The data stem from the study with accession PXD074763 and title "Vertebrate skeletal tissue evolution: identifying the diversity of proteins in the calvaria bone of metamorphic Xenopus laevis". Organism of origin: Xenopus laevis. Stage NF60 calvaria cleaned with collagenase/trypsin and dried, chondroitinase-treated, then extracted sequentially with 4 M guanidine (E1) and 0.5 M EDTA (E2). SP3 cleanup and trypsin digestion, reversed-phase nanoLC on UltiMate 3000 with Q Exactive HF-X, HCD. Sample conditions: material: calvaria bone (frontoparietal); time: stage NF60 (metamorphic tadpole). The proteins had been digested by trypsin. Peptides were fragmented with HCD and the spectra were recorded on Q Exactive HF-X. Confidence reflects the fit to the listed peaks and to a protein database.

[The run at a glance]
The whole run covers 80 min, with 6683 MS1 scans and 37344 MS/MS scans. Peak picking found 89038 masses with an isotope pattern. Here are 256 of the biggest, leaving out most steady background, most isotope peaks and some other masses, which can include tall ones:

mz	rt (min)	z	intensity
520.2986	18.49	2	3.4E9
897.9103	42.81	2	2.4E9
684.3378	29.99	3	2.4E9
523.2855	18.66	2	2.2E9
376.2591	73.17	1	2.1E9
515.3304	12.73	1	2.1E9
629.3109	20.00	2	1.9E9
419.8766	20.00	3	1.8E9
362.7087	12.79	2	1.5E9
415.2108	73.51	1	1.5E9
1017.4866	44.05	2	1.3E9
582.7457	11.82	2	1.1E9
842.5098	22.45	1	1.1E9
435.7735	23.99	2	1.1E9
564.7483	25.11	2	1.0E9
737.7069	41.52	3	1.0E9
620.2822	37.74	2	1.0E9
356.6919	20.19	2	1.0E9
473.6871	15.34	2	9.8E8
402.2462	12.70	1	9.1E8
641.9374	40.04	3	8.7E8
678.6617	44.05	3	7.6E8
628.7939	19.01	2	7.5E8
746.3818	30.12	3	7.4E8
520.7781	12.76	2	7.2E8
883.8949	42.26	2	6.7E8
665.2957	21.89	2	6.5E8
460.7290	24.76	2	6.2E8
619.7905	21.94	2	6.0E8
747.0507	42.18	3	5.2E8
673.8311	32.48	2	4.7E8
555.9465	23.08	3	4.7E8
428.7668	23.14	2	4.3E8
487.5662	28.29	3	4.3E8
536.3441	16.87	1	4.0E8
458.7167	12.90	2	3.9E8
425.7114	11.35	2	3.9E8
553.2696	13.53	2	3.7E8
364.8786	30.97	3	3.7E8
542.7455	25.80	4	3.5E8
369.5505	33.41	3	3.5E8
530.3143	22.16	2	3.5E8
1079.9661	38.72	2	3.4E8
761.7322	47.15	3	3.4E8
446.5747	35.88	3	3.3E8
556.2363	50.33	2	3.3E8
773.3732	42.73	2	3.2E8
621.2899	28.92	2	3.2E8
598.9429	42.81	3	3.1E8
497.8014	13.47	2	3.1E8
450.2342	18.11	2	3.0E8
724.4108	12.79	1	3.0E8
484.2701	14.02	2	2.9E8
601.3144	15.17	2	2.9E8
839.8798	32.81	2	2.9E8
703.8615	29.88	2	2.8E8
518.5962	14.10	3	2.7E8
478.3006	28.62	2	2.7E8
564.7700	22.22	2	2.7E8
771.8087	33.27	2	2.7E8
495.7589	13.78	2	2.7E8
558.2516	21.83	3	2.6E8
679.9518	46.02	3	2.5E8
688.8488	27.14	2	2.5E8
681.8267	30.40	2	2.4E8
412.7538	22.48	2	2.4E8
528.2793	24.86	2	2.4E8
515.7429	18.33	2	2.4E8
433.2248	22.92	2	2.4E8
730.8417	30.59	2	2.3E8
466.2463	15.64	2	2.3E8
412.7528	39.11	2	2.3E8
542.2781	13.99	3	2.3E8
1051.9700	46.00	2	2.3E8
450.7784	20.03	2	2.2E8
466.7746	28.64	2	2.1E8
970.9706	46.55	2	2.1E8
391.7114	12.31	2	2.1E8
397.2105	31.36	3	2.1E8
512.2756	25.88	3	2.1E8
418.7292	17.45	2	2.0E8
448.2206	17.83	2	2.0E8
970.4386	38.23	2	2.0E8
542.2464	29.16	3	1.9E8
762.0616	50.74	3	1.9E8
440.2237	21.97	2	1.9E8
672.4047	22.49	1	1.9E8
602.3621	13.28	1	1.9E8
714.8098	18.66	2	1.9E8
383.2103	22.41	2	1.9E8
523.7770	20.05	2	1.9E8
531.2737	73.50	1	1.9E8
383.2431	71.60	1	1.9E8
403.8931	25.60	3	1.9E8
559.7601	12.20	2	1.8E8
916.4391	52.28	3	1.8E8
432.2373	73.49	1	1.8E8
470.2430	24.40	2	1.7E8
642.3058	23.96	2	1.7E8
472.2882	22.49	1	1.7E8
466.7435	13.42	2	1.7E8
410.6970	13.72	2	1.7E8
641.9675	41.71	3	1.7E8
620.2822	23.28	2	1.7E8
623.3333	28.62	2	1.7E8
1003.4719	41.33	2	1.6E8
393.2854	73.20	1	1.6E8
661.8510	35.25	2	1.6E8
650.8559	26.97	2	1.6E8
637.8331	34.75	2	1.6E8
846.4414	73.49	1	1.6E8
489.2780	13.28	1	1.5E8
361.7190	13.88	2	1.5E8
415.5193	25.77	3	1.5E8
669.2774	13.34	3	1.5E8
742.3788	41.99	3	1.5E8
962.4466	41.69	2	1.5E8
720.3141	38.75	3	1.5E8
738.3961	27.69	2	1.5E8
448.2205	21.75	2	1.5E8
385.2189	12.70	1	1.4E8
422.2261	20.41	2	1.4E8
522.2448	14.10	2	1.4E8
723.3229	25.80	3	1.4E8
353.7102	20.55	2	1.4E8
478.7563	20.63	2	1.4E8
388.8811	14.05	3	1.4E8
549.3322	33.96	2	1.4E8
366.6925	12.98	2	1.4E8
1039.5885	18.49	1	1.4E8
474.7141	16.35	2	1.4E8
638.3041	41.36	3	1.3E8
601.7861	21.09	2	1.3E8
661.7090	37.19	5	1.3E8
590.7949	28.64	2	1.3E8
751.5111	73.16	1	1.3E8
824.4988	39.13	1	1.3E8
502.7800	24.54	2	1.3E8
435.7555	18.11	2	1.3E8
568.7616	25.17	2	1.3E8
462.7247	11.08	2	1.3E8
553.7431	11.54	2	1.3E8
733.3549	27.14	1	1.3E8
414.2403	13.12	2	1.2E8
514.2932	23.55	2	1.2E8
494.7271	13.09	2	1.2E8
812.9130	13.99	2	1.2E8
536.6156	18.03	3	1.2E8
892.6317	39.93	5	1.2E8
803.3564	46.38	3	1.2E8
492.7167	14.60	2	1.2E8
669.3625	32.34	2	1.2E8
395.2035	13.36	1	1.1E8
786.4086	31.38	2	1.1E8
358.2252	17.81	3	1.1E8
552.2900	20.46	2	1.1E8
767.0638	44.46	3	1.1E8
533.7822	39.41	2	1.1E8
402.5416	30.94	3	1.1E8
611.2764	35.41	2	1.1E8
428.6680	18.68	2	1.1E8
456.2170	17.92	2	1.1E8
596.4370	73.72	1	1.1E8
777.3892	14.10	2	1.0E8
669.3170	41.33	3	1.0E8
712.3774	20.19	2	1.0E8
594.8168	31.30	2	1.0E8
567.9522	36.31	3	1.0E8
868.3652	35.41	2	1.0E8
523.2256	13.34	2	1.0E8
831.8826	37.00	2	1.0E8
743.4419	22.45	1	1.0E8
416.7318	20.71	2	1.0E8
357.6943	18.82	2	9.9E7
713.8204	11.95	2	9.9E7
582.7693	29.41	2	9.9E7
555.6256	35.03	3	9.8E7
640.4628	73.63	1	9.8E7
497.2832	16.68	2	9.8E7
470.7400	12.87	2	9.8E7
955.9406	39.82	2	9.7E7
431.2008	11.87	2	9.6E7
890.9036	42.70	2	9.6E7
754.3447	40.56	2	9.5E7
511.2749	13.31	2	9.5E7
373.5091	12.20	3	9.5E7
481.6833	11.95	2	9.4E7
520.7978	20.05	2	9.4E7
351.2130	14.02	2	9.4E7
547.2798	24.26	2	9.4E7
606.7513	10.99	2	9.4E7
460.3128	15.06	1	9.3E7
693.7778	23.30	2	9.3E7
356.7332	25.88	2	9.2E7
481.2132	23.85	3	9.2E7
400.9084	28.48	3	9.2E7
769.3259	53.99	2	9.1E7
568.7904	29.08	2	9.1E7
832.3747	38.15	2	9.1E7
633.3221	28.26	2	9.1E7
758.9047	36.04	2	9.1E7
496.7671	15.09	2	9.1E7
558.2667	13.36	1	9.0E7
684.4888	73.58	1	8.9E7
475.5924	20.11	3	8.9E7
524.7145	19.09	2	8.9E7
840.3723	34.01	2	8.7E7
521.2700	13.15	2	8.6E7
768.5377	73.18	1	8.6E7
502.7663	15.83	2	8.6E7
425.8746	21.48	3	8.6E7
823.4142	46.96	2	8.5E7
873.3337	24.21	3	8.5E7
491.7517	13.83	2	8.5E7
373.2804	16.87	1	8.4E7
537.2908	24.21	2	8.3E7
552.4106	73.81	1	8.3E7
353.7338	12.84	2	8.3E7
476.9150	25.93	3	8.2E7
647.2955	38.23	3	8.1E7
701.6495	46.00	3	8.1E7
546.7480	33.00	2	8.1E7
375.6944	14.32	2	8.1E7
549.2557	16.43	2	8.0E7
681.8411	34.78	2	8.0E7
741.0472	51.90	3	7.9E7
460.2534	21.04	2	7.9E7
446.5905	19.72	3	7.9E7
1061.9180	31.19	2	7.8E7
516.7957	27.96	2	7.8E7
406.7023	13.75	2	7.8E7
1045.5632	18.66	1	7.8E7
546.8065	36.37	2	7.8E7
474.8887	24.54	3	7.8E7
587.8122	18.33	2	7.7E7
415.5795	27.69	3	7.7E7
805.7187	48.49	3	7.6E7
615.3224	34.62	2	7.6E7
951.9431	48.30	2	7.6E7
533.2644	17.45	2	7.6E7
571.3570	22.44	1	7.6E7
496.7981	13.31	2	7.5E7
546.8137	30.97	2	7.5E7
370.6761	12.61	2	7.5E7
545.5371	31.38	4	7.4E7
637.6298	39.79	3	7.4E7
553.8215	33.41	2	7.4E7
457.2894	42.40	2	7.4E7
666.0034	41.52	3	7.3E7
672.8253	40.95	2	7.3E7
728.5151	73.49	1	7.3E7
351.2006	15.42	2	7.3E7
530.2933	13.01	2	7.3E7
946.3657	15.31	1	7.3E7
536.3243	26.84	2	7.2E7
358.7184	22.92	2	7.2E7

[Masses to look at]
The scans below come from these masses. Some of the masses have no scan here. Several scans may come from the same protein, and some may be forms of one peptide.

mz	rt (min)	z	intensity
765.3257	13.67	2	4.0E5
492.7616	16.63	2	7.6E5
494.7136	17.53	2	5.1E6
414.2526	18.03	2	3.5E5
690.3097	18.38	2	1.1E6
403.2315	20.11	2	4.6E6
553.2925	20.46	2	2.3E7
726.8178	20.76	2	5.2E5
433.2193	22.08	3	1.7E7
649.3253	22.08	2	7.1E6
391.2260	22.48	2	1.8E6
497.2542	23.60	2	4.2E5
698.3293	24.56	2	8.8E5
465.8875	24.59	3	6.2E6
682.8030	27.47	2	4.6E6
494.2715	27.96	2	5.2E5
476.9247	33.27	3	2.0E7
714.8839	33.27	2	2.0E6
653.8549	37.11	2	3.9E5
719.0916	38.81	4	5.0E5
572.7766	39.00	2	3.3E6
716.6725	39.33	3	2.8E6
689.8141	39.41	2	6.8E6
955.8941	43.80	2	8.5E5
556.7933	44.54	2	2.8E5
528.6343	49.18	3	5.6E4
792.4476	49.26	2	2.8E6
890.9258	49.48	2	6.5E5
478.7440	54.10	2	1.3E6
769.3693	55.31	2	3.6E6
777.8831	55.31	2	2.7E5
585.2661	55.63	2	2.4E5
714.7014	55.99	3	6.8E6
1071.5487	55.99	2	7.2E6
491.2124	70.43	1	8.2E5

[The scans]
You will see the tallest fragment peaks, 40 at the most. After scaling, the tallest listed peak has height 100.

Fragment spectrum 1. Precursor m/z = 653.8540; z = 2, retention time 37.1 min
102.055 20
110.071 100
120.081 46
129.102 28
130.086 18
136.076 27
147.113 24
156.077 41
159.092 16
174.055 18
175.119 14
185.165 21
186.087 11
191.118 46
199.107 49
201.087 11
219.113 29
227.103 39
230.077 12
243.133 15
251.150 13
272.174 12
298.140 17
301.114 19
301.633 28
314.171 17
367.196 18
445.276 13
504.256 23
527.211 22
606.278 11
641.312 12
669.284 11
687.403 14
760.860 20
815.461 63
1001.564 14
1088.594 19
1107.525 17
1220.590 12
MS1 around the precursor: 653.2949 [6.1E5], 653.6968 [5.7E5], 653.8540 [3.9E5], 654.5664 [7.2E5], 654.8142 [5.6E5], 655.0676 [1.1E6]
Ion assignments: immonium E 102.055, immonium F 120.081, y1-H2O 129.102, y1-NH3 130.086, y1 147.113, a2 191.118, b2 219.113, int(ALE) 314.171, y4 445.276, y6 687.403, y8 815.461, y10 1001.564, y11 1088.594
Best candidate: AFSSVGALEGQLK
Chance of being right: 99%

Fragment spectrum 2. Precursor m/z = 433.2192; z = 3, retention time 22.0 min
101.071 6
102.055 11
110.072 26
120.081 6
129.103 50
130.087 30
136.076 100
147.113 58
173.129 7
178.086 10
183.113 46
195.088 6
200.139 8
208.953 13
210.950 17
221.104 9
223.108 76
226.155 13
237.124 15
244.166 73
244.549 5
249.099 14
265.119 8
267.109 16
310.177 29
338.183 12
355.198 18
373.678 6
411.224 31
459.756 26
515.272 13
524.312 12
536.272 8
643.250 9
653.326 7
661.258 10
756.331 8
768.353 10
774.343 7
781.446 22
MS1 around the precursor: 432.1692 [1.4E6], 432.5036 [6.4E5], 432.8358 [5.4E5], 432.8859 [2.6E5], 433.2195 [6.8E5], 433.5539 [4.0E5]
Ion assignments: immonium E 102.055, immonium H 110.072, y1-H2O 129.103, y1-NH3 130.087, immonium Y 136.076, y1 147.113, int(HG) 195.088, a2 223.108, int(TY-CO) 237.124, int(EH-H2O) 249.099, int(TY) 265.119, int(EH) 267.109, y2 310.177, y3 411.224, y8(2+) 459.756, y9-H2O(2+) 515.272, y4 524.312, b6-H2O 643.250, b6 661.258, b7-H2O 756.331, b7 774.343, y7 781.446
Best candidate: SYEHGSLLTYK
Chance of being right: 99%

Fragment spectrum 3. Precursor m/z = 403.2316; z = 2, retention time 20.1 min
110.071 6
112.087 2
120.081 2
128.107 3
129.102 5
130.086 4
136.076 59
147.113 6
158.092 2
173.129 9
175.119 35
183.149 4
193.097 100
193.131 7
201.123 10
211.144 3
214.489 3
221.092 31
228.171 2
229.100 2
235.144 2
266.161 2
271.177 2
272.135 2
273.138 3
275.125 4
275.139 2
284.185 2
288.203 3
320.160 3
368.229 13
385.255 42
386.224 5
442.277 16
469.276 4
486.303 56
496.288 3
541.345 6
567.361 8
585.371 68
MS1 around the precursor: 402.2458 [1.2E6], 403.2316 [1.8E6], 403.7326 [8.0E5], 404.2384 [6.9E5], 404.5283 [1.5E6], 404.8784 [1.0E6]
Ion assignments: immonium R-NH3 112.087, immonium Y 136.076, y1-NH3 158.092, int(VT-CO) 173.129, y1 175.119, int(PI-CO) 183.149, a2 193.097, int(VT) 201.123, int(PI) 211.144, b2 221.092, y4-NH3(2+) 235.144, y2-NH3 271.177, y5-H2O(2+) 284.185, y2 288.203, b3 320.160, y3-NH3 368.229, y3 385.255, y4-NH3 469.276, y4 486.303, y5-H2O 567.361, y5 585.371
Best candidate: GYVTPIR
Chance of being right: 99%

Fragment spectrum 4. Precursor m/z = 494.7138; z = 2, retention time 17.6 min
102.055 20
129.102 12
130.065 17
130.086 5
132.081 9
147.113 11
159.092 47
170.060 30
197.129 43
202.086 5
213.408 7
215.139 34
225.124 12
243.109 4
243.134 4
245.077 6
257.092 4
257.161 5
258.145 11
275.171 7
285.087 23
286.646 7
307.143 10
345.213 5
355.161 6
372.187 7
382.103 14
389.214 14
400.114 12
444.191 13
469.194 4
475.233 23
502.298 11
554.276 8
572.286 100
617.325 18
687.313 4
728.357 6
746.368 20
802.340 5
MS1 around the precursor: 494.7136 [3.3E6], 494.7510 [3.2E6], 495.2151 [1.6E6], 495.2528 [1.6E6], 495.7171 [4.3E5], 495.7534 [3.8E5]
Ion assignments: y1-H2O 129.102, y1-NH3 130.086, y1 147.113, immonium W 159.092, y5(2+) 286.646, y2 307.143, y4 475.233, y5 572.286, y6 687.313, y7 802.340
Best candidate: WDDPPAC[Carbamidomethyl]K
Chance of being right: 99%
Likely interfering peptide: ELEDLNQK (2+, m/z 494.75): b2 243.134, y2 275.171, y3 389.214, y4 502.298, y5 617.325, y6 746.368

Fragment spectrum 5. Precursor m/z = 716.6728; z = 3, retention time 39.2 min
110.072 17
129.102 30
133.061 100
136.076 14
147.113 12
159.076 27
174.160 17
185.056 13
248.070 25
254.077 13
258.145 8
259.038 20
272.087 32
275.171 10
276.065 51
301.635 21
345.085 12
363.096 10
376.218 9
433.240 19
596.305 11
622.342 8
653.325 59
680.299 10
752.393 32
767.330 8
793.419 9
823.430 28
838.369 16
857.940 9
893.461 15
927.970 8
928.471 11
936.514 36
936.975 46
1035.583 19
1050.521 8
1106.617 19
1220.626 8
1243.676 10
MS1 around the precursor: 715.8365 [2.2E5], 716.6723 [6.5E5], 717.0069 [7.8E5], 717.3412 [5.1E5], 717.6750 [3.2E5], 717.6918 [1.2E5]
Ion assignments: immonium H 110.072, y1-H2O 129.102, immonium Y 136.076, y1 147.113, int(SA) 159.076, a2 248.070, y2-NH3 258.145, y2 275.171, b2 276.065, b3-H2O 345.085, b3 363.096, y3 376.218, y4 433.240, y5 596.305, y12(2+) 622.342, y6 653.325, y7 752.393, y15(2+) 793.419, y8 823.430, y16(2+) 857.940, y17(2+) 893.461, y18-H2O(2+) 927.970, y18-NH3(2+) 928.471, y9 936.514, y18(2+) 936.975, y10 1035.583, y11 1106.617, y12 1243.676
Best candidate: DC[Carbamidomethyl]SAEDINHAVLAVGYGTQK
Chance of being right: 99%

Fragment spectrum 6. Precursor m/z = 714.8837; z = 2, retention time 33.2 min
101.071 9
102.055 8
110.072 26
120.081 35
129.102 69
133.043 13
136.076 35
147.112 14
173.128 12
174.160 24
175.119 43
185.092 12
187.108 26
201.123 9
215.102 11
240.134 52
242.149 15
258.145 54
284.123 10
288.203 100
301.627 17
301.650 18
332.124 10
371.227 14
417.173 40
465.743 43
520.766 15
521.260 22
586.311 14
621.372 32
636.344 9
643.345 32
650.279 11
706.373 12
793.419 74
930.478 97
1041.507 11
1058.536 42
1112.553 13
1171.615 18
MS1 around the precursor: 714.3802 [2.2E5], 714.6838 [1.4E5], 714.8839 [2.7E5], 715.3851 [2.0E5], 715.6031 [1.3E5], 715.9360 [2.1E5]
Ion assignments: immonium Q 101.071, immonium H 110.072, immonium F 120.081, int(SI-CO) 173.128, y1 175.119, int(SV) 187.108, int(SI) 201.123, b3-H2O 240.134, int(LQ) 242.149, b3 258.145, b4 371.227, y8(2+) 465.743, y9-H2O(2+) 520.766, y9-NH3(2+) 521.260, y10(2+) 586.311, y5 621.372, b6 636.344, precursor-NH3(2+) 706.373, y7 793.419, y8 930.478, y9-NH3 1041.507, y9 1058.536, y10 1171.615
Best candidate: GSILQHGDSVLFR
Chance of being right: 99%

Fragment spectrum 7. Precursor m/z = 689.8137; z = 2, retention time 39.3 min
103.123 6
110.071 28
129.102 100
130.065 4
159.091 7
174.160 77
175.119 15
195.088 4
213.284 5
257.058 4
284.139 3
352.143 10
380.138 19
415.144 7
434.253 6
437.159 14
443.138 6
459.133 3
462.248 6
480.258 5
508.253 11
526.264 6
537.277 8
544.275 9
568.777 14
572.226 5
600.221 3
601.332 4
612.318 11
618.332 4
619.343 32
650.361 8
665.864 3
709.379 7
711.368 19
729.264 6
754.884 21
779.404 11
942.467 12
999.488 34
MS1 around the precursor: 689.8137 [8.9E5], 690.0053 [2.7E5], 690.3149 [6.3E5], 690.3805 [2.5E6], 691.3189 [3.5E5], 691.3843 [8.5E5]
Ion assignments: immonium H 110.071, y1 175.119, a3 352.143, b3 380.138, b4 437.159, y4 537.277, y9(2+) 568.777, a5 572.226, b5 600.221, y5 650.361, b6 729.264, y6 779.404, y7 942.467, y8 999.488
Best candidate: C[Pyro-carbamidomethyl]VHGYEISQFR
Chance of being right: 75%
Also possible: anything else - 25%

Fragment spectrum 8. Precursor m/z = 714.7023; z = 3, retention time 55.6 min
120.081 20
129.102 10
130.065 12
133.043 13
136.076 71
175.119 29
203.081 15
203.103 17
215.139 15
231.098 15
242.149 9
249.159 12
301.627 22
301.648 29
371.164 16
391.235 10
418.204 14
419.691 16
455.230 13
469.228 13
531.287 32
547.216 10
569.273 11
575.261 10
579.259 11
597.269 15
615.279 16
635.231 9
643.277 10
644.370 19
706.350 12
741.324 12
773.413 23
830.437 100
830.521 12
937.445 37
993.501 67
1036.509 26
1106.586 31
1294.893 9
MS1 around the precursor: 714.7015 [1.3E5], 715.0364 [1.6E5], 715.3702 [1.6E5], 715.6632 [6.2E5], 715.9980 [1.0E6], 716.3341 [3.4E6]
Ion assignments: immonium C(cam) 133.043, immonium Y 136.076, y1 175.119, a2 215.139, int(LQ) 242.149, int(PPPV) 391.235, y3 418.204, y4 531.287, b5 547.216, y5 644.370, b7 741.324, y6 773.413, y7 830.437, b9 937.445, y8 993.501, b10 1036.509, y9 1106.586
Best candidate: LESC[Carbamidomethyl]GPPPVVLYGEILQDR
Chance of being right: 99%

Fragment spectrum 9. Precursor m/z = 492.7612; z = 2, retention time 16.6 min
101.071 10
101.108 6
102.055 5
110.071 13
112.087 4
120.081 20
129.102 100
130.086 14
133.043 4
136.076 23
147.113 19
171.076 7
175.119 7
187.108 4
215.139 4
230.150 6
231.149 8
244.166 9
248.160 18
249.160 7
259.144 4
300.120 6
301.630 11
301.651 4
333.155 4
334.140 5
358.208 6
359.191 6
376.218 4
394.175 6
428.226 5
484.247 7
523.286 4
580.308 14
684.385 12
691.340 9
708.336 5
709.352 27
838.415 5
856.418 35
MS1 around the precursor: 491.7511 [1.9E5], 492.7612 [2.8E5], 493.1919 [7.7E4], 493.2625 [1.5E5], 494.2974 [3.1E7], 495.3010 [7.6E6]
Ion assignments: immonium Q 101.071, a1 101.108, immonium E 102.055, immonium F 120.081, y1-H2O 129.102, y1-NH3 130.086, y1 147.113, y2-H2O 230.150, y2 248.160, b2-NH3 259.144, int(GFQ) 333.155, int(FEG) 334.140, y3-H2O 358.208, y3-NH3 359.191, y3 376.218, precursor-NH3(2+) 484.247, y4 523.286, y5 580.308, y6-H2O 691.340, y6 709.352, b7 838.415, y7 856.418
Best candidate: KFEGFQTK
Chance of being right: 99%

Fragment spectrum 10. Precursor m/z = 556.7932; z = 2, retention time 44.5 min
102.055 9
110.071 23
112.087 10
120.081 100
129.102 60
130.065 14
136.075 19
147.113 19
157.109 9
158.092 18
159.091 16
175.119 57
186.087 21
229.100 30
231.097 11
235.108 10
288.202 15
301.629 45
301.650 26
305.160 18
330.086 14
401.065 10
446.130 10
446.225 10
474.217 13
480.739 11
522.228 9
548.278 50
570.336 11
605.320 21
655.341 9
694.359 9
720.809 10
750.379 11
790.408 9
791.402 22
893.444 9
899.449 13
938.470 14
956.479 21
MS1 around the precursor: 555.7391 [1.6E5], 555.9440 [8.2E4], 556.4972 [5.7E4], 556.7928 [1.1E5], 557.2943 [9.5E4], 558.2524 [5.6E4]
Ion assignments: immonium R-NH3 112.087, immonium F 120.081, y1-H2O 157.109, y1-NH3 158.092, immonium W 159.091, y1 175.119, y2-NH3 305.160, precursor-NH3(2+) 548.278, b5 605.320, y4 655.341, b6 791.402, y6 899.449, b7 938.470, y7 956.479
Best candidate: RGPFFWFR
Chance of being right: 99%

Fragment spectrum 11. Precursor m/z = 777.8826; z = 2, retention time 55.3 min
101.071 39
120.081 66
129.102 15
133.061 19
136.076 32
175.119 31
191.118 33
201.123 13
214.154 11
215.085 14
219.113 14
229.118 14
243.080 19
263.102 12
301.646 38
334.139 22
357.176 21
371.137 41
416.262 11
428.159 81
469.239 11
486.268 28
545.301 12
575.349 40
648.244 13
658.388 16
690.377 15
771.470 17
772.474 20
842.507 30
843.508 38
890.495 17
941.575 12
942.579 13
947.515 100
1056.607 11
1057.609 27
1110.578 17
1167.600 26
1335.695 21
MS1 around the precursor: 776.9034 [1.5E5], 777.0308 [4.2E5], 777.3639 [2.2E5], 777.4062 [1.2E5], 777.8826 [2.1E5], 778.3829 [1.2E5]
Ion assignments: immonium Q 101.071, immonium Y 136.076, y1 175.119, int(IS) 201.123, b3-NH3 371.137, b4-NH3 428.159, y5 575.349, b6-NH3 648.244, y6 690.377, y8 890.495, y9 947.515, y10 1110.578, y11 1167.600
Best candidate: C[Carbamidomethyl]VQGYGISDSSLLR
Chance of being right: 99%
Likely interfering peptide: AFDYDVALLELQR (2+, m/z 776.90): b2 219.113, b3 334.139, y3 416.262, y4 545.301, y5 658.388, y6 771.470, y7 842.507, y8 941.575, y9 1056.607

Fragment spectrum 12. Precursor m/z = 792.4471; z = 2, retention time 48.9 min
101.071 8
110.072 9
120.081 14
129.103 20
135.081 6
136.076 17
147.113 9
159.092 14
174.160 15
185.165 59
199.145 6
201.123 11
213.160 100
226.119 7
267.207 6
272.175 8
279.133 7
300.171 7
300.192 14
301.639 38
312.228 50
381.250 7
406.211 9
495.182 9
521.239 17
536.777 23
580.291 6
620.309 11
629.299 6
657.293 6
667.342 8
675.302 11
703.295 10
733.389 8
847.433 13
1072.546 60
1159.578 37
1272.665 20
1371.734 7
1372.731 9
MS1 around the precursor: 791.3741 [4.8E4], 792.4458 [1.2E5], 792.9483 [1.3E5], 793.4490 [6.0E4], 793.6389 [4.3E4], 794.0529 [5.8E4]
Ion assignments: immonium Q 101.071, y1-H2O 129.103, y1 147.113, a2 185.165, int(VV) 199.145, int(LS) 201.123, b2 213.160, int(PQ) 226.119, int(VLS) 300.192, b3 312.228, y3 406.211, y4 521.239, y9(2+) 536.777, y10(2+) 580.291, y5 620.309, int(PQNLVD) 667.342, y6 733.389, y7 847.433, y9 1072.546, y10 1159.578, y11 1272.665, y12 1371.734, y12 13C 1372.731
Best candidate: LVVLSPQNLVDC[Carbamidomethyl]VK
Chance of being right: 99%

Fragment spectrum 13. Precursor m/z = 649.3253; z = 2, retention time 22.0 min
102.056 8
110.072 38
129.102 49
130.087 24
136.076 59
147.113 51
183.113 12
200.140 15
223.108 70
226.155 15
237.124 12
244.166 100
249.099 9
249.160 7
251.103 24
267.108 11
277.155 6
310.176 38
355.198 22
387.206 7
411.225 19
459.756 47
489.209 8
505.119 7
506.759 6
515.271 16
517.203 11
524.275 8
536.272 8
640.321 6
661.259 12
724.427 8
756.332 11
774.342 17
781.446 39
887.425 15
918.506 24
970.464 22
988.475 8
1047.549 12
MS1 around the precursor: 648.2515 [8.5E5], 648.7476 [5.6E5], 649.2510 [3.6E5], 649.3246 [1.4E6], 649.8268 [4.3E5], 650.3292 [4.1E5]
Same neutral mass as scan 2, at another charge and at about the same time. Recurring here: scan 2's b6, b7, y1, y2, y3, y7 and y8(2+).
Ion assignments: immonium E 102.056, immonium H 110.072, y1-H2O 129.102, y1-NH3 130.087, immonium Y 136.076, y1 147.113, a2 223.108, int(EH-H2O) 249.099, b2 251.103, int(EH) 267.108, y2 310.176, y3 411.225, y8(2+) 459.756, a4 489.209, y9-H2O(2+) 515.271, b4 517.203, y9(2+) 524.275, precursor-H2O(2+) 640.321, b6 661.259, y6 724.427, b7-H2O 756.332, b7 774.342, y7 781.446, b8 887.425, y8 918.506, b9-H2O 970.464, b9 988.475, y9 1047.549
Best candidate: SYEHGSLLTYK
Chance of being right: 99%

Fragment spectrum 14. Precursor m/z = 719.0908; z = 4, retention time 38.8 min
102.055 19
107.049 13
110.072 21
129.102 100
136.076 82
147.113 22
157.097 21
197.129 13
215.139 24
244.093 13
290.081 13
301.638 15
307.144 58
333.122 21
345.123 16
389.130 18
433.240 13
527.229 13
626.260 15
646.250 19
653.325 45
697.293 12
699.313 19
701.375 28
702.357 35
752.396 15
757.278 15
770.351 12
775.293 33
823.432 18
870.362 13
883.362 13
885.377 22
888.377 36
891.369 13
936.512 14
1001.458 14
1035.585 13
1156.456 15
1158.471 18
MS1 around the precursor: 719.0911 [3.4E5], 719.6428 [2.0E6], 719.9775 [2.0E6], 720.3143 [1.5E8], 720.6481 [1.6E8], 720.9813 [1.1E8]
Compared with scan 5, this peptide measures about 725.34 Da heavier. The peaks in common include scan 5's y1, y4, y6, y7, y8, y9 and y10.
Ion assignments: immonium E 102.055, immonium H 110.072, a2 129.102, immonium Y 136.076, y1 147.113, b2 157.097, y4 433.240, y6 653.325, y7 752.396, y8 823.432, y9 936.512, y10 1035.585
Best candidate: GVYYDKDC[Carbamidomethyl]SAEDINHAVLAVGYGTQK
Chance of being right: 90%

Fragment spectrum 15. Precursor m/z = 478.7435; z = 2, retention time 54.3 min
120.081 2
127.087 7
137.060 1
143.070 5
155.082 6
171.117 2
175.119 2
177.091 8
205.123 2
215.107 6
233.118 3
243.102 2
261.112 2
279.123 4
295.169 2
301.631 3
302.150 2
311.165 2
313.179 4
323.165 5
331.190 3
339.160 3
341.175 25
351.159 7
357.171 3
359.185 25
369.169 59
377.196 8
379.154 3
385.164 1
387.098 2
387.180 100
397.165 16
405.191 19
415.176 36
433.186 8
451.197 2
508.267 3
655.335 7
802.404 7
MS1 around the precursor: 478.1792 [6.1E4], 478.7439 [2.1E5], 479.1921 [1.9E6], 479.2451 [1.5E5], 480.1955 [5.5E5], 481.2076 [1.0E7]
Ion assignments: immonium F 120.081, a2 127.087, b2 155.082, y1 175.119, b3 302.150, y3 508.267, y4 655.335, y5 802.404
Best candidate: GPFFWFR
Chance of being right: 90%

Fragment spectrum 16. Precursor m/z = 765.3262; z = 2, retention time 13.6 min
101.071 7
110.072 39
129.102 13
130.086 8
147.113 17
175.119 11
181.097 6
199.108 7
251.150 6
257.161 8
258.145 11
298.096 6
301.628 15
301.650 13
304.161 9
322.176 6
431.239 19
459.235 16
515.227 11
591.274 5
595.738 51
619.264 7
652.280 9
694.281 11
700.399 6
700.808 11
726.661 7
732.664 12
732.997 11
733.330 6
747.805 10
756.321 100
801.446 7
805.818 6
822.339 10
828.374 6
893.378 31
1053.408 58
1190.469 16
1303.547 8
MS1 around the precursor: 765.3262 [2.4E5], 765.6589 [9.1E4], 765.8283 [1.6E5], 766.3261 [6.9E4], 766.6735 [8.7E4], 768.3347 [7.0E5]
Ion assignments: immonium Q 101.071, immonium H 110.072, y1 175.119, a2 199.108, int(LH) 251.150, int(HC[Carbamidomethyl]) 298.096, y2 304.161, b3-H2O 322.176, b4-H2O 459.235, y9(2+) 595.738, b5-H2O 619.264, y10(2+) 652.280, y5 694.281, y11(2+) 700.808, precursor-H2O(2+) 756.321, y6 822.339, y7 893.378, y8 1053.408, y9 1190.469, y10 1303.547
Best candidate: EPLHC[Carbamidomethyl]AQC[Carbamidomethyl]TEER
Chance of being right: 99%

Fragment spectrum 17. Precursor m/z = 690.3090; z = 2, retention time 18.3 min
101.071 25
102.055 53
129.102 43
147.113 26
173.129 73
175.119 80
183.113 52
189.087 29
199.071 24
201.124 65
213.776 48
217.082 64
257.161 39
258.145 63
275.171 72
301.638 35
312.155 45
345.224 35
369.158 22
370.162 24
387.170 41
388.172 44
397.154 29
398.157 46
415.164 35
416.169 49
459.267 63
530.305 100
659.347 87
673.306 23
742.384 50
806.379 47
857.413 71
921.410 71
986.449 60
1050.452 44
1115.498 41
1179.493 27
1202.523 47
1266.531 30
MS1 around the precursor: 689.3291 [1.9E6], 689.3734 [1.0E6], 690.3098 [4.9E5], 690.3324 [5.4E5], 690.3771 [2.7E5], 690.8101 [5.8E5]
Ion assignments: immonium E 102.055, a2 173.129, y1 175.119, b2-H2O 183.113, int(SE-CO) 189.087, int(SE-H2O) 199.071, b2 201.124, int(SE) 217.082, b3-H2O 312.155, y3 345.224, y4 459.267, y5 530.305, y6 659.347, y7-CH4SO 742.384, y7 806.379, y8-CH4SO 857.413, y8 921.410, y9-CH4SO 986.449, y9 1050.452, y10-CH4SO 1115.498, y10 1179.493, y11-CH4SO 1202.523, y11 1266.531
Best candidate: LSEEDM[Oxidation]EANGIR
Chance of being right: 99%

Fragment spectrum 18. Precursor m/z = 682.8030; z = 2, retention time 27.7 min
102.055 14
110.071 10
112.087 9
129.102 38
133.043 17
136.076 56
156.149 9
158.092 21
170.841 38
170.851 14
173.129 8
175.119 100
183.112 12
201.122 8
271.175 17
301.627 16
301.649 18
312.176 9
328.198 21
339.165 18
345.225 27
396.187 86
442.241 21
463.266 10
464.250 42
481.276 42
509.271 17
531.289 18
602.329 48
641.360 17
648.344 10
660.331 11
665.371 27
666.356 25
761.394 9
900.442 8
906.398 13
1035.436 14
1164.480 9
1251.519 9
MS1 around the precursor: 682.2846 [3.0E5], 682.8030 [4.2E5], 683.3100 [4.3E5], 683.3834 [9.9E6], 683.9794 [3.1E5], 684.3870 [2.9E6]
Compared with scan 17, this peptide measures about 15.01 Da lighter. Recurring here: that scan's b2, y1 and y3. Moved by the same mass: scan 17's y8 to 906.398, y9 to 1035.436, y10 to 1164.480, y11 to 1251.519.
Ion assignments: immonium E 102.055, immonium R-NH3 112.087, y1-NH3 158.092, a2 173.129, y1 175.119, b2-H2O 183.112, b2 201.122, y2-NH3 271.175, y3-NH3 328.198, y3 345.225, y7(2+) 396.187, y4-H2O 442.241, y5 531.289, y6 660.331, y8 906.398, y9 1035.436, y10 1164.480, y11 1251.519
Best candidate: LSEEDMEAN[Deamidated]GIR
Chance of being right: 95%

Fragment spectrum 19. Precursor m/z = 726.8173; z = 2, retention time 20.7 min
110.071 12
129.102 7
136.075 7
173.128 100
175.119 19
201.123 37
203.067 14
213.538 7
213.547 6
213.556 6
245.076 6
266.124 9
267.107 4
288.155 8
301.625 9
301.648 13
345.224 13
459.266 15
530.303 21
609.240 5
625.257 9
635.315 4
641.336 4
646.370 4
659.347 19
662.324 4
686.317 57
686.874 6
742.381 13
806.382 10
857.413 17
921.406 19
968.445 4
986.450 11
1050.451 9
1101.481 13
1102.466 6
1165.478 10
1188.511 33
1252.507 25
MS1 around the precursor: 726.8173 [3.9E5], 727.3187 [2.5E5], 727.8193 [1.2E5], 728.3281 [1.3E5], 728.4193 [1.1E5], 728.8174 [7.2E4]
Ion assignments: a2 173.128, y1 175.119, b2 201.123, int(SD) 203.067, int(DE) 245.076, b3 288.155, y3 345.224, y4 459.266, y5 530.303, y6-H2O 641.336, y6 659.347, y7-CH4SO 742.381, y7 806.382, y8-CH4SO 857.413, y8 921.406, y9-CH4SO 986.450, y9 1050.451, y10-CH4SO 1101.481, y10 1165.478, y11-CH4SO 1188.511, y11 1252.507
Best candidate: SLSDEDM[Oxidation]EANGIR
Chance of being right: 99%

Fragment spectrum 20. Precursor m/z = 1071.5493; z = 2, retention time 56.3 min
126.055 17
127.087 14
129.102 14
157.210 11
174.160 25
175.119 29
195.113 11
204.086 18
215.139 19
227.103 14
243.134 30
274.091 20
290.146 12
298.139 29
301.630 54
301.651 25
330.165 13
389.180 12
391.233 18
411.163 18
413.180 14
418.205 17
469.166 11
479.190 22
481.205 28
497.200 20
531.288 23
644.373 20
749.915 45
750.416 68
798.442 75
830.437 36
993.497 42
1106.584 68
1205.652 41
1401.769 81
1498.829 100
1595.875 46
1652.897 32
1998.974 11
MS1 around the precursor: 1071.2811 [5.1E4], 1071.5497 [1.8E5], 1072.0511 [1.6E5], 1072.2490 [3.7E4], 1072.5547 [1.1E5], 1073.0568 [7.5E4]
The same neutral mass as scan 8, at another charge. The peaks in common include that scan's y1, y3, y4, y5, y7, y8 and y9.
Ion assignments: y1 175.119, int(PP) 195.113, a2 215.139, b2 243.134, y2 290.146, b3 330.165, int(PPPV) 391.233, y3 418.205, y4 531.288, y5 644.373, y13(2+) 749.915, y13(2+) 13C 750.416, y14(2+) 798.442, y7 830.437, y8 993.497, y9 1106.584, y10 1205.652, y12 1401.769, y13 1498.829, y14 1595.875, y15 1652.897
Best candidate: LESC[Carbamidomethyl]GPPPVVLYGEILQDR
Chance of being right: 99%

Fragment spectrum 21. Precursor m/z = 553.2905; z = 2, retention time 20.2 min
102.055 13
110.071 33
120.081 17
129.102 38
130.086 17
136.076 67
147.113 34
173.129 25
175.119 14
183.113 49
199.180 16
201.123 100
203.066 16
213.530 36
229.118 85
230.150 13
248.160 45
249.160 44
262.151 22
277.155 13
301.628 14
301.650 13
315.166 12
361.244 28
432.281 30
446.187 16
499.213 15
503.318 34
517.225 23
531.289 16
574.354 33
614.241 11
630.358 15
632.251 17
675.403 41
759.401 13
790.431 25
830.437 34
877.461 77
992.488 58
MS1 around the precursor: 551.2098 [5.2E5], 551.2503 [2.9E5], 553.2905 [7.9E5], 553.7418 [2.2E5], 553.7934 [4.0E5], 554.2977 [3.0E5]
Ion assignments: y1-H2O 129.102, y1-NH3 130.086, y1 147.113, a2 201.123, int(DS) 203.066, b2 229.118, y2-H2O 230.150, y2 248.160, int(TAAA) 315.166, y3 361.244, y4 432.281, y5 503.318, y6 574.354, y7 675.403, y8 790.431, y9 877.461, y10 992.488
Best candidate: LDSDTAAAITK
Chance of being right: 99%

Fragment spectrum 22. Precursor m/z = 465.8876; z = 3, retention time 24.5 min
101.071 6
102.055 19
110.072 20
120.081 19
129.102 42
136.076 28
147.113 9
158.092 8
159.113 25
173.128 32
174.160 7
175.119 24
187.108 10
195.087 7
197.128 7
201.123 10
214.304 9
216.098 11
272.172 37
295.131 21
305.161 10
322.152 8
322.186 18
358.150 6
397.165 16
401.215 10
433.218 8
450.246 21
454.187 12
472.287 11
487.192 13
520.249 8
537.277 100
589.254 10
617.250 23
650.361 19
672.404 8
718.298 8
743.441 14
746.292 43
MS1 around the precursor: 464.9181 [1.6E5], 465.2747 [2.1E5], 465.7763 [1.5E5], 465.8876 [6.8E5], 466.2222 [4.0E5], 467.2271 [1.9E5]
Ion assignments: immonium Q 101.071, immonium E 102.055, immonium H 110.072, immonium F 120.081, immonium Y 136.076, y1-NH3 158.092, int(IS-CO) 173.128, y1 175.119, int(HG) 195.087, int(IS) 201.123, int(SQ) 216.098, y2-NH3 305.161, y2 322.186, int(HGY) 358.150, b3 397.165, y3-NH3 433.218, y3 450.246, b4 454.187, int(HGYE) 487.192, y4-NH3 520.249, y4 537.277, a5 589.254, b5 617.250, y5 650.361, a6 718.298, b6 746.292
Best candidate: C[Carbamidomethyl]VHGYEISQFR
Chance of being right: 99%

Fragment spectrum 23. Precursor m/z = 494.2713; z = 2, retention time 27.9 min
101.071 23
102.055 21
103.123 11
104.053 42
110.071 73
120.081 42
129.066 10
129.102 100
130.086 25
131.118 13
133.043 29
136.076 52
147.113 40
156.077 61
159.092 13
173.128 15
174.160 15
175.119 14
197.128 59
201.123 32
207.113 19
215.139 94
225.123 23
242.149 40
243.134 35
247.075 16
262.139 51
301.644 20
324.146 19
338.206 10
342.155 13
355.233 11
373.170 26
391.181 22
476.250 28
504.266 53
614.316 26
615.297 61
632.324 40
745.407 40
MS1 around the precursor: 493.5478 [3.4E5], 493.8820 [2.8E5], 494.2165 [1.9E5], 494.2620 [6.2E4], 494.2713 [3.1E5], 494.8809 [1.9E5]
Ion assignments: immonium Q 101.071, a1 102.055, y1-H2O 129.102, y1-NH3 130.086, y1 147.113, a2 215.139, b2-H2O 225.123, int(IQ) 242.149, b2 243.134, y2 262.139, b3-H2O 338.206, int(LIQ) 355.233, y3-H2O 373.170, y3 391.181, y4 504.266, y5-H2O 614.316, y5-NH3 615.297, y5 632.324, y6 745.407
Best candidate: ELIQLEDK
Chance of being right: 99%

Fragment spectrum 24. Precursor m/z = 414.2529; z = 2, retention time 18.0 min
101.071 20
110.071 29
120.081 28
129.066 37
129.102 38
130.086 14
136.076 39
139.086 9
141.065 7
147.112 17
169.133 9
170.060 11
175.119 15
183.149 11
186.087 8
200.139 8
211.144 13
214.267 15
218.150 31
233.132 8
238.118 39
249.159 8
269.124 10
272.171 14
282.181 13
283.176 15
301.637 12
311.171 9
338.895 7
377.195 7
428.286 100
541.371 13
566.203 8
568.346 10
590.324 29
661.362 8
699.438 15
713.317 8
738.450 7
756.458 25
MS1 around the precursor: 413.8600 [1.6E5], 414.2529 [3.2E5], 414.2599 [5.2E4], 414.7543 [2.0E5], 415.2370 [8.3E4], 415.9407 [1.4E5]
Ion assignments: a2 101.071, b2 129.066, y1-H2O 129.102, y1-NH3 130.086, y1 147.112, int(IP-CO) 183.149, b3 186.087, y2-H2O 200.139, int(IP) 211.144, y2 218.150, b4-H2O 269.124, int(PIA) 282.181, y4 428.286, y5 541.371, y7 699.438, y8-H2O 738.450, y8 756.458
Best candidate: AGGTIPIAK
Chance of being right: 99%

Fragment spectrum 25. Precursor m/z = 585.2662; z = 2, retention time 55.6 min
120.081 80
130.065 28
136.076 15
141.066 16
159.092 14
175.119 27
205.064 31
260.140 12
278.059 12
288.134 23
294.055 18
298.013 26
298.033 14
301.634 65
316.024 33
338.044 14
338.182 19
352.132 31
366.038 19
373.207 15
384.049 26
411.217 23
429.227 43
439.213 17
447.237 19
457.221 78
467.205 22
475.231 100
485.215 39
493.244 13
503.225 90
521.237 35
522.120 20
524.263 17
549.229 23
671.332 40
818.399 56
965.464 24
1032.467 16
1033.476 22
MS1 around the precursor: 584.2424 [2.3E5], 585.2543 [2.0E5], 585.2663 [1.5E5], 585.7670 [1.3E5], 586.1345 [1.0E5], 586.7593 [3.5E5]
Ion assignments: immonium F 120.081, immonium Y 136.076, b2-CH4SO 141.066, immonium W 159.092, y1 175.119, b2 205.064, b3-CH4SO 288.134, y2 338.182, b3 352.132, y3 524.263, y4 671.332, y5 818.399, y6 965.464
Best candidate: M[Oxidation]GFFFWYR
Chance of being right: 99%

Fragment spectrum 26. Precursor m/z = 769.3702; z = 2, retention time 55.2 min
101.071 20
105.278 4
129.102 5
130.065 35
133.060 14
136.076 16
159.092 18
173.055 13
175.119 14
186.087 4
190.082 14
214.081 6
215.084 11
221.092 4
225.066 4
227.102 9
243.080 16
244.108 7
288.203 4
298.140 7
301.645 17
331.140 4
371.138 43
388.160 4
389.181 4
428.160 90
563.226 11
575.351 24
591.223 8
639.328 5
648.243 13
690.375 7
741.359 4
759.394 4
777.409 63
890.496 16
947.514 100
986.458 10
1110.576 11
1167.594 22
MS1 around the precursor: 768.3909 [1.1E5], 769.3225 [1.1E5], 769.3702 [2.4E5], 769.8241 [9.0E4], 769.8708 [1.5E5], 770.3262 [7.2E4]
Against scan 11, this peptide measures about 17.02 Da lighter. Shared peaks include that scan's y1, y5, y6, y8, y9, y10 and y11.
Ion assignments: immonium Q 101.071, immonium Y 136.076, y1 175.119, int(QG) 186.087, a2 215.084, int(GY) 221.092, b2 243.080, y2 288.203, b3 371.138, b4 428.160, a5 563.226, y5 575.351, b5 591.223, y12-H2O(2+) 639.328, b6 648.243, y6 690.375, y7-H2O 759.394, y7 777.409, y8 890.496, y9 947.514, y10 1110.576, y11 1167.594
Best candidate: C[Pyro-carbamidomethyl]VQGYGISDSSLLR
Chance of being right: 75%
Also possible: anything else - 25%

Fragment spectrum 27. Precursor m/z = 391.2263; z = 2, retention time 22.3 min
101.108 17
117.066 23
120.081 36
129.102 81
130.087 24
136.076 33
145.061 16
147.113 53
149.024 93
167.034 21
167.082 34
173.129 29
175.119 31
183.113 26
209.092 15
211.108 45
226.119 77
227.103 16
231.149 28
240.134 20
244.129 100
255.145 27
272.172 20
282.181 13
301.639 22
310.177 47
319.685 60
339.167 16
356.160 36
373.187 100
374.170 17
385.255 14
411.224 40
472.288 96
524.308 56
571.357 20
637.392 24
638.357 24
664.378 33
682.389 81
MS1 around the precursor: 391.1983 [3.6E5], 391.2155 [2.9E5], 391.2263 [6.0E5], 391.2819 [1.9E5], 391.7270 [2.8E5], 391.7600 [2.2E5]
Compared with scan 2, this peptide measures about 516.20 Da lighter. The peaks in common include scan 2's y1, y2, y3 and y4. Moved by the same mass: that scan's b6 to 145.061 (b2 here).
Ion assignments: immonium K 101.108, a2 117.066, y1-H2O 129.102, y1-NH3 130.087, immonium Y 136.076, b2 145.061, y1 147.113, b3-H2O 240.134, y2 310.177, y3 411.224, y4 524.308, y5 637.392
Best candidate: GSLLTYK
Chance of being right: 99%

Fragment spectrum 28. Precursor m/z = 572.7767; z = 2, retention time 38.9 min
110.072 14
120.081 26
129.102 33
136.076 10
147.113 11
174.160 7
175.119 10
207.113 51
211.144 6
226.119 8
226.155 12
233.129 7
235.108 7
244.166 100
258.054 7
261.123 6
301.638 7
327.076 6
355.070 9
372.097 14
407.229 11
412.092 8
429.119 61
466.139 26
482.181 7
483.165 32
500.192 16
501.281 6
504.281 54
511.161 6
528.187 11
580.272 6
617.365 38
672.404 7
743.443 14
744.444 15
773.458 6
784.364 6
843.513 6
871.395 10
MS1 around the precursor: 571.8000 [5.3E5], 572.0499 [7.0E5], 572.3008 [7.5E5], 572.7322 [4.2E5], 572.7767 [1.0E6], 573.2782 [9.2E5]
Ion assignments: y1-H2O 129.102, immonium Y 136.076, y1 147.113, int(IP) 211.144, y2-H2O 226.155, int(PY-CO) 233.129, y2 244.166, b2 258.054, int(PY) 261.123, b3-NH3 355.070, b3 372.097, y3 407.229, b4-NH3 412.092, b4 429.119, a5 500.192, y4 504.281, b5-NH3 511.161, b5 528.187, y5 617.365, y7 773.458
Best candidate: C[Carbamidomethyl]N[Ammonia-loss]NGVIPYPK
Chance of being right: 45%
Also possible: C[Carbamidomethyl]NN[Ammonia-loss]GVIPYPK - 30%; anything else - 25%
Localization is not certain.

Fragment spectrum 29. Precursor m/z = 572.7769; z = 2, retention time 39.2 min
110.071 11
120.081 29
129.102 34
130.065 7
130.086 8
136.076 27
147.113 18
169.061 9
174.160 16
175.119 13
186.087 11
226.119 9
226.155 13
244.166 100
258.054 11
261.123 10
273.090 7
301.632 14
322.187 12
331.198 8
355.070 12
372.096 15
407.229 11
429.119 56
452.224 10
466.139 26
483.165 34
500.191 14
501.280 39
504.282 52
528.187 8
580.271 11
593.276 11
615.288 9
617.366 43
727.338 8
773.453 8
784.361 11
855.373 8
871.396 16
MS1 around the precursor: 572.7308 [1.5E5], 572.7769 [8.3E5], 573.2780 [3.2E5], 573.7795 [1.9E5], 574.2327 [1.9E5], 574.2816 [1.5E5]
Ion assignments: y1-H2O 129.102, y1-NH3 130.086, immonium Y 136.076, y1 147.113, y2-H2O 226.155, y2 244.166, b2 258.054, int(PY) 261.123, b3-NH3 355.070, b3 372.096, y3 407.229, b4 429.119, a5 500.191, y4 504.282, b5 528.187, y5 617.366, y7 773.453
Best candidate: C[Carbamidomethyl]N[Ammonia-loss]NGVIPYPK
Chance of being right: 45%
Also possible: C[Carbamidomethyl]NN[Ammonia-loss]GVIPYPK - 30%; anything else - 25%
Localization is not certain.

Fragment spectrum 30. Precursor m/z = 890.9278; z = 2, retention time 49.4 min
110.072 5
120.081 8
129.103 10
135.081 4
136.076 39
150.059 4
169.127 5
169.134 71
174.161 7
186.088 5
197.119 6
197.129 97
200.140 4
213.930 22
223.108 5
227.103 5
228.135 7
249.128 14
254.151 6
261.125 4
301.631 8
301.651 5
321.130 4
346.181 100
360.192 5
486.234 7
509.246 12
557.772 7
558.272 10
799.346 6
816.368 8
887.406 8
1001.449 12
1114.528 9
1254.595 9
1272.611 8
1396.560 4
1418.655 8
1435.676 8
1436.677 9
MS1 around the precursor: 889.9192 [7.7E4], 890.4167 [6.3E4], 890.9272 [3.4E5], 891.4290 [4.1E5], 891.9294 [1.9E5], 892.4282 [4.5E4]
Ion assignments: immonium Y 136.076, y1 150.059, int(PV-CO) 169.134, int(NA) 186.088, int(PV) 197.129, int(NL-CO) 200.140, b2-NH3 227.103, int(NL) 228.135, y2 249.128, int(YP) 261.125, y3 346.181, int(YPV) 360.192, b5 486.234, y4 509.246, b11(2+) 557.772, b8-NH3 799.346, b8 816.368, b9 887.406, b10 1001.449, b11 1114.528, b13-H2O 1254.595, b13 1272.611, b14-NH3 1418.655, b14 1435.676, b14 13C 1436.677
Best candidate: DKGNAC[Carbamidomethyl]GIANLASYPVM
Chance of being right: 90%

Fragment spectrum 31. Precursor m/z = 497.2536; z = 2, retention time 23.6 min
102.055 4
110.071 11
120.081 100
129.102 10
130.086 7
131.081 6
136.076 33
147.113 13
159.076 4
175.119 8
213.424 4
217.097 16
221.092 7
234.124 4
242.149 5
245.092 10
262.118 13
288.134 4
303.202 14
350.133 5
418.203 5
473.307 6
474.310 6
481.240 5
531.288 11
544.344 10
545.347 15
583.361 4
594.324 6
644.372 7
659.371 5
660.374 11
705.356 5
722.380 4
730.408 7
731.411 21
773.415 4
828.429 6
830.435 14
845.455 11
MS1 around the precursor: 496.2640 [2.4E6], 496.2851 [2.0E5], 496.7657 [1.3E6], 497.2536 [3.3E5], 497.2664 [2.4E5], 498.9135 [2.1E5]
Relative to scan 20, the neutral mass is about 1148.59 Da lighter. Recurring here: that scan's y1, y3, y4, y5 and y7.
Ion assignments: immonium E 102.055, immonium Y 136.076, y1 175.119, b2 221.092, b3 350.133, y3 418.203, y4 531.288, y5 644.372, y6 773.415, y7 830.435
Best candidate: YGEILQDR
Chance of being right: 99%

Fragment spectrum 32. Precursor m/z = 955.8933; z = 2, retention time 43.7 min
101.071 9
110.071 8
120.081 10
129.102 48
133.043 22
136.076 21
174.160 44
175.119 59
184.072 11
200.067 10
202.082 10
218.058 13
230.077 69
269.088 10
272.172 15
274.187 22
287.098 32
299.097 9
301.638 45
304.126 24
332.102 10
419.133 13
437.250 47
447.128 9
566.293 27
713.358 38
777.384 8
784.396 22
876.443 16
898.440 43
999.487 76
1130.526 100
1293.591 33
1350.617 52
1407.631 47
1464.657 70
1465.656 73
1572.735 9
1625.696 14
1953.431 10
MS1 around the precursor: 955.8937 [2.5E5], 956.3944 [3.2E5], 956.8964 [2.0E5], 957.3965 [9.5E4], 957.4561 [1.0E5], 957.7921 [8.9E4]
Ion assignments: immonium F 120.081, immonium C(cam) 133.043, immonium Y 136.076, y1 175.119, a2 202.082, int(GC[Carbamidomethyl]) 218.058, b2 230.077, b3-H2O 269.088, y2 274.187, b3 287.098, int(GC[Carbamidomethyl]GG) 332.102, a4 419.133, y3 437.250, b4 447.128, y4 566.293, y5 713.358, y6 784.396, y7 898.440, y8 999.487, y9 1130.526, y10 1293.591, y11 1350.617, y12 1407.631, y13 1464.657, y13 13C 1465.656
Best candidate: NDGC[Carbamidomethyl]GGGYMTNAFEYVR
Chance of being right: 99%

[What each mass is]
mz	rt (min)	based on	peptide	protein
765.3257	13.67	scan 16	EPLHC[Carbamidomethyl]AQC[Carbamidomethyl]TEER	igfbp1.L
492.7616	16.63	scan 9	KFEGFQTK	Uncharacterized protein (A0A974HBA5)
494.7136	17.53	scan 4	WDDPPAC[Carbamidomethyl]K	Sushi domain-containing protein (A0A974C9T9)
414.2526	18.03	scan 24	AGGTIPIAK	Cytosolic non-specific dipeptidase (A0A8J1L551)
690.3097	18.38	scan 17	LSEEDM[Oxidation]EANGIR	Sushi domain-containing protein (A0A974C9T9)
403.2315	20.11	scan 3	GYVTPIR	ctsk.L
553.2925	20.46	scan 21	LDSDTAAAITK	Uncharacterized protein (A0A974HBA5)
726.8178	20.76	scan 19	SLSDEDM[Oxidation]EANGIR	Sushi domain-containing protein (A0A974C9T9)
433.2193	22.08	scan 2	SYEHGSLLTYK	Sushi domain-containing protein (A0A974C9T9)
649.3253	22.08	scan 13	SYEHGSLLTYK	Sushi domain-containing protein (A0A974C9T9)
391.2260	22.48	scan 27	GSLLTYK	Sushi domain-containing protein (A0A974C9T9)
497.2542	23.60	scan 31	YGEILQDR	Sushi domain-containing protein (A0A974C9T9)
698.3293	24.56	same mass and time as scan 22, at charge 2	C[Carbamidomethyl]VHGYEISQFR	Sushi domain-containing protein (A0A974C9T9)
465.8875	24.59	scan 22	C[Carbamidomethyl]VHGYEISQFR	Sushi domain-containing protein (A0A974C9T9)
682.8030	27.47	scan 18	LSEEDMEAN[Deamidated]GIR	Sushi domain-containing protein (A0A974C9T9)
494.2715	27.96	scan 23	ELIQLEDK	fbn1.L
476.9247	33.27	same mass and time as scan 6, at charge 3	GSILQHGDSVLFR	Sushi domain-containing protein (A0A974C9T9)
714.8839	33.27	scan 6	GSILQHGDSVLFR	Sushi domain-containing protein (A0A974C9T9)
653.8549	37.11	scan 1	AFSSVGALEGQLK	ctsk.L
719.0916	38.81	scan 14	GVYYDKDC[Carbamidomethyl]SAEDINHAVLAVGYGTQK	ctsk.L
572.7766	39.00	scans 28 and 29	C[Carbamidomethyl]N[Ammonia-loss]NGVIPYPK (only a guess)	Sushi domain-containing protein (A0A974C9T9), if the peptide is right
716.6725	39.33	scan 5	DC[Carbamidomethyl]SAEDINHAVLAVGYGTQK	ctsk.L
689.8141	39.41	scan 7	C[Pyro-carbamidomethyl]VHGYEISQFR (uncertain)	Sushi domain-containing protein (A0A974C9T9), if the peptide is right
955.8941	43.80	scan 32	NDGC[Carbamidomethyl]GGGYMTNAFEYVR	ctsk.L
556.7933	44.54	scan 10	RGPFFWFR	Sushi domain-containing protein (A0A974C9T9)
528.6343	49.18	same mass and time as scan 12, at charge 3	LVVLSPQNLVDC[Carbamidomethyl]VK	ctsk.L
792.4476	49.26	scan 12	LVVLSPQNLVDC[Carbamidomethyl]VK	ctsk.L
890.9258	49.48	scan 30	DKGNAC[Carbamidomethyl]GIANLASYPVM	ctsk.L
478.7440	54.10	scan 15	GPFFWFR	Sushi domain-containing protein (A0A974C9T9)
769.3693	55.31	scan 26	C[Pyro-carbamidomethyl]VQGYGISDSSLLR (uncertain)	Sushi domain-containing protein (A0A974C9T9), if the peptide is right
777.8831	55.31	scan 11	C[Carbamidomethyl]VQGYGISDSSLLR	Sushi domain-containing protein (A0A974C9T9)
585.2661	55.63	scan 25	M[Oxidation]GFFFWYR	Sushi domain-containing protein (A0A974C9T9)
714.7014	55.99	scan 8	LESC[Carbamidomethyl]GPPPVVLYGEILQDR	Sushi domain-containing protein (A0A974C9T9)
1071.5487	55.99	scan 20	LESC[Carbamidomethyl]GPPPVVLYGEILQDR	Sushi domain-containing protein (A0A974C9T9)
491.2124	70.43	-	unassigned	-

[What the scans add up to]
- Scans 1, 3, 5, 12, 14, 30 and 32: 7 peptides of Cathepsin K L homeolog precursor (ctsk.L, A8WH59). These scans cover residues 127-133, 143-155, 161-174, 176-192, 264-289 and 315-331 of its 331 residues.
- Scans 2, 4, 6, 8, 10, 11, 13, 15, 17, 18, 19, 20, 22, 25, 27 and 31: 13 peptides of Sushi domain-containing protein (XELAEV_18040625mg, A0A974C9T9). These scans cover residues 25-45, 59-72, 88-106, 109-119, 139-146 and 151-194 of its 214 residues. Scans 7, 26, 28 and 29 may belong here too.
- Scans 9 and 21: 2 peptides of Uncharacterized protein (XELAEV_18034501mg, A0A974HBA5). These scans cover residues 77-95 of its 132 residues.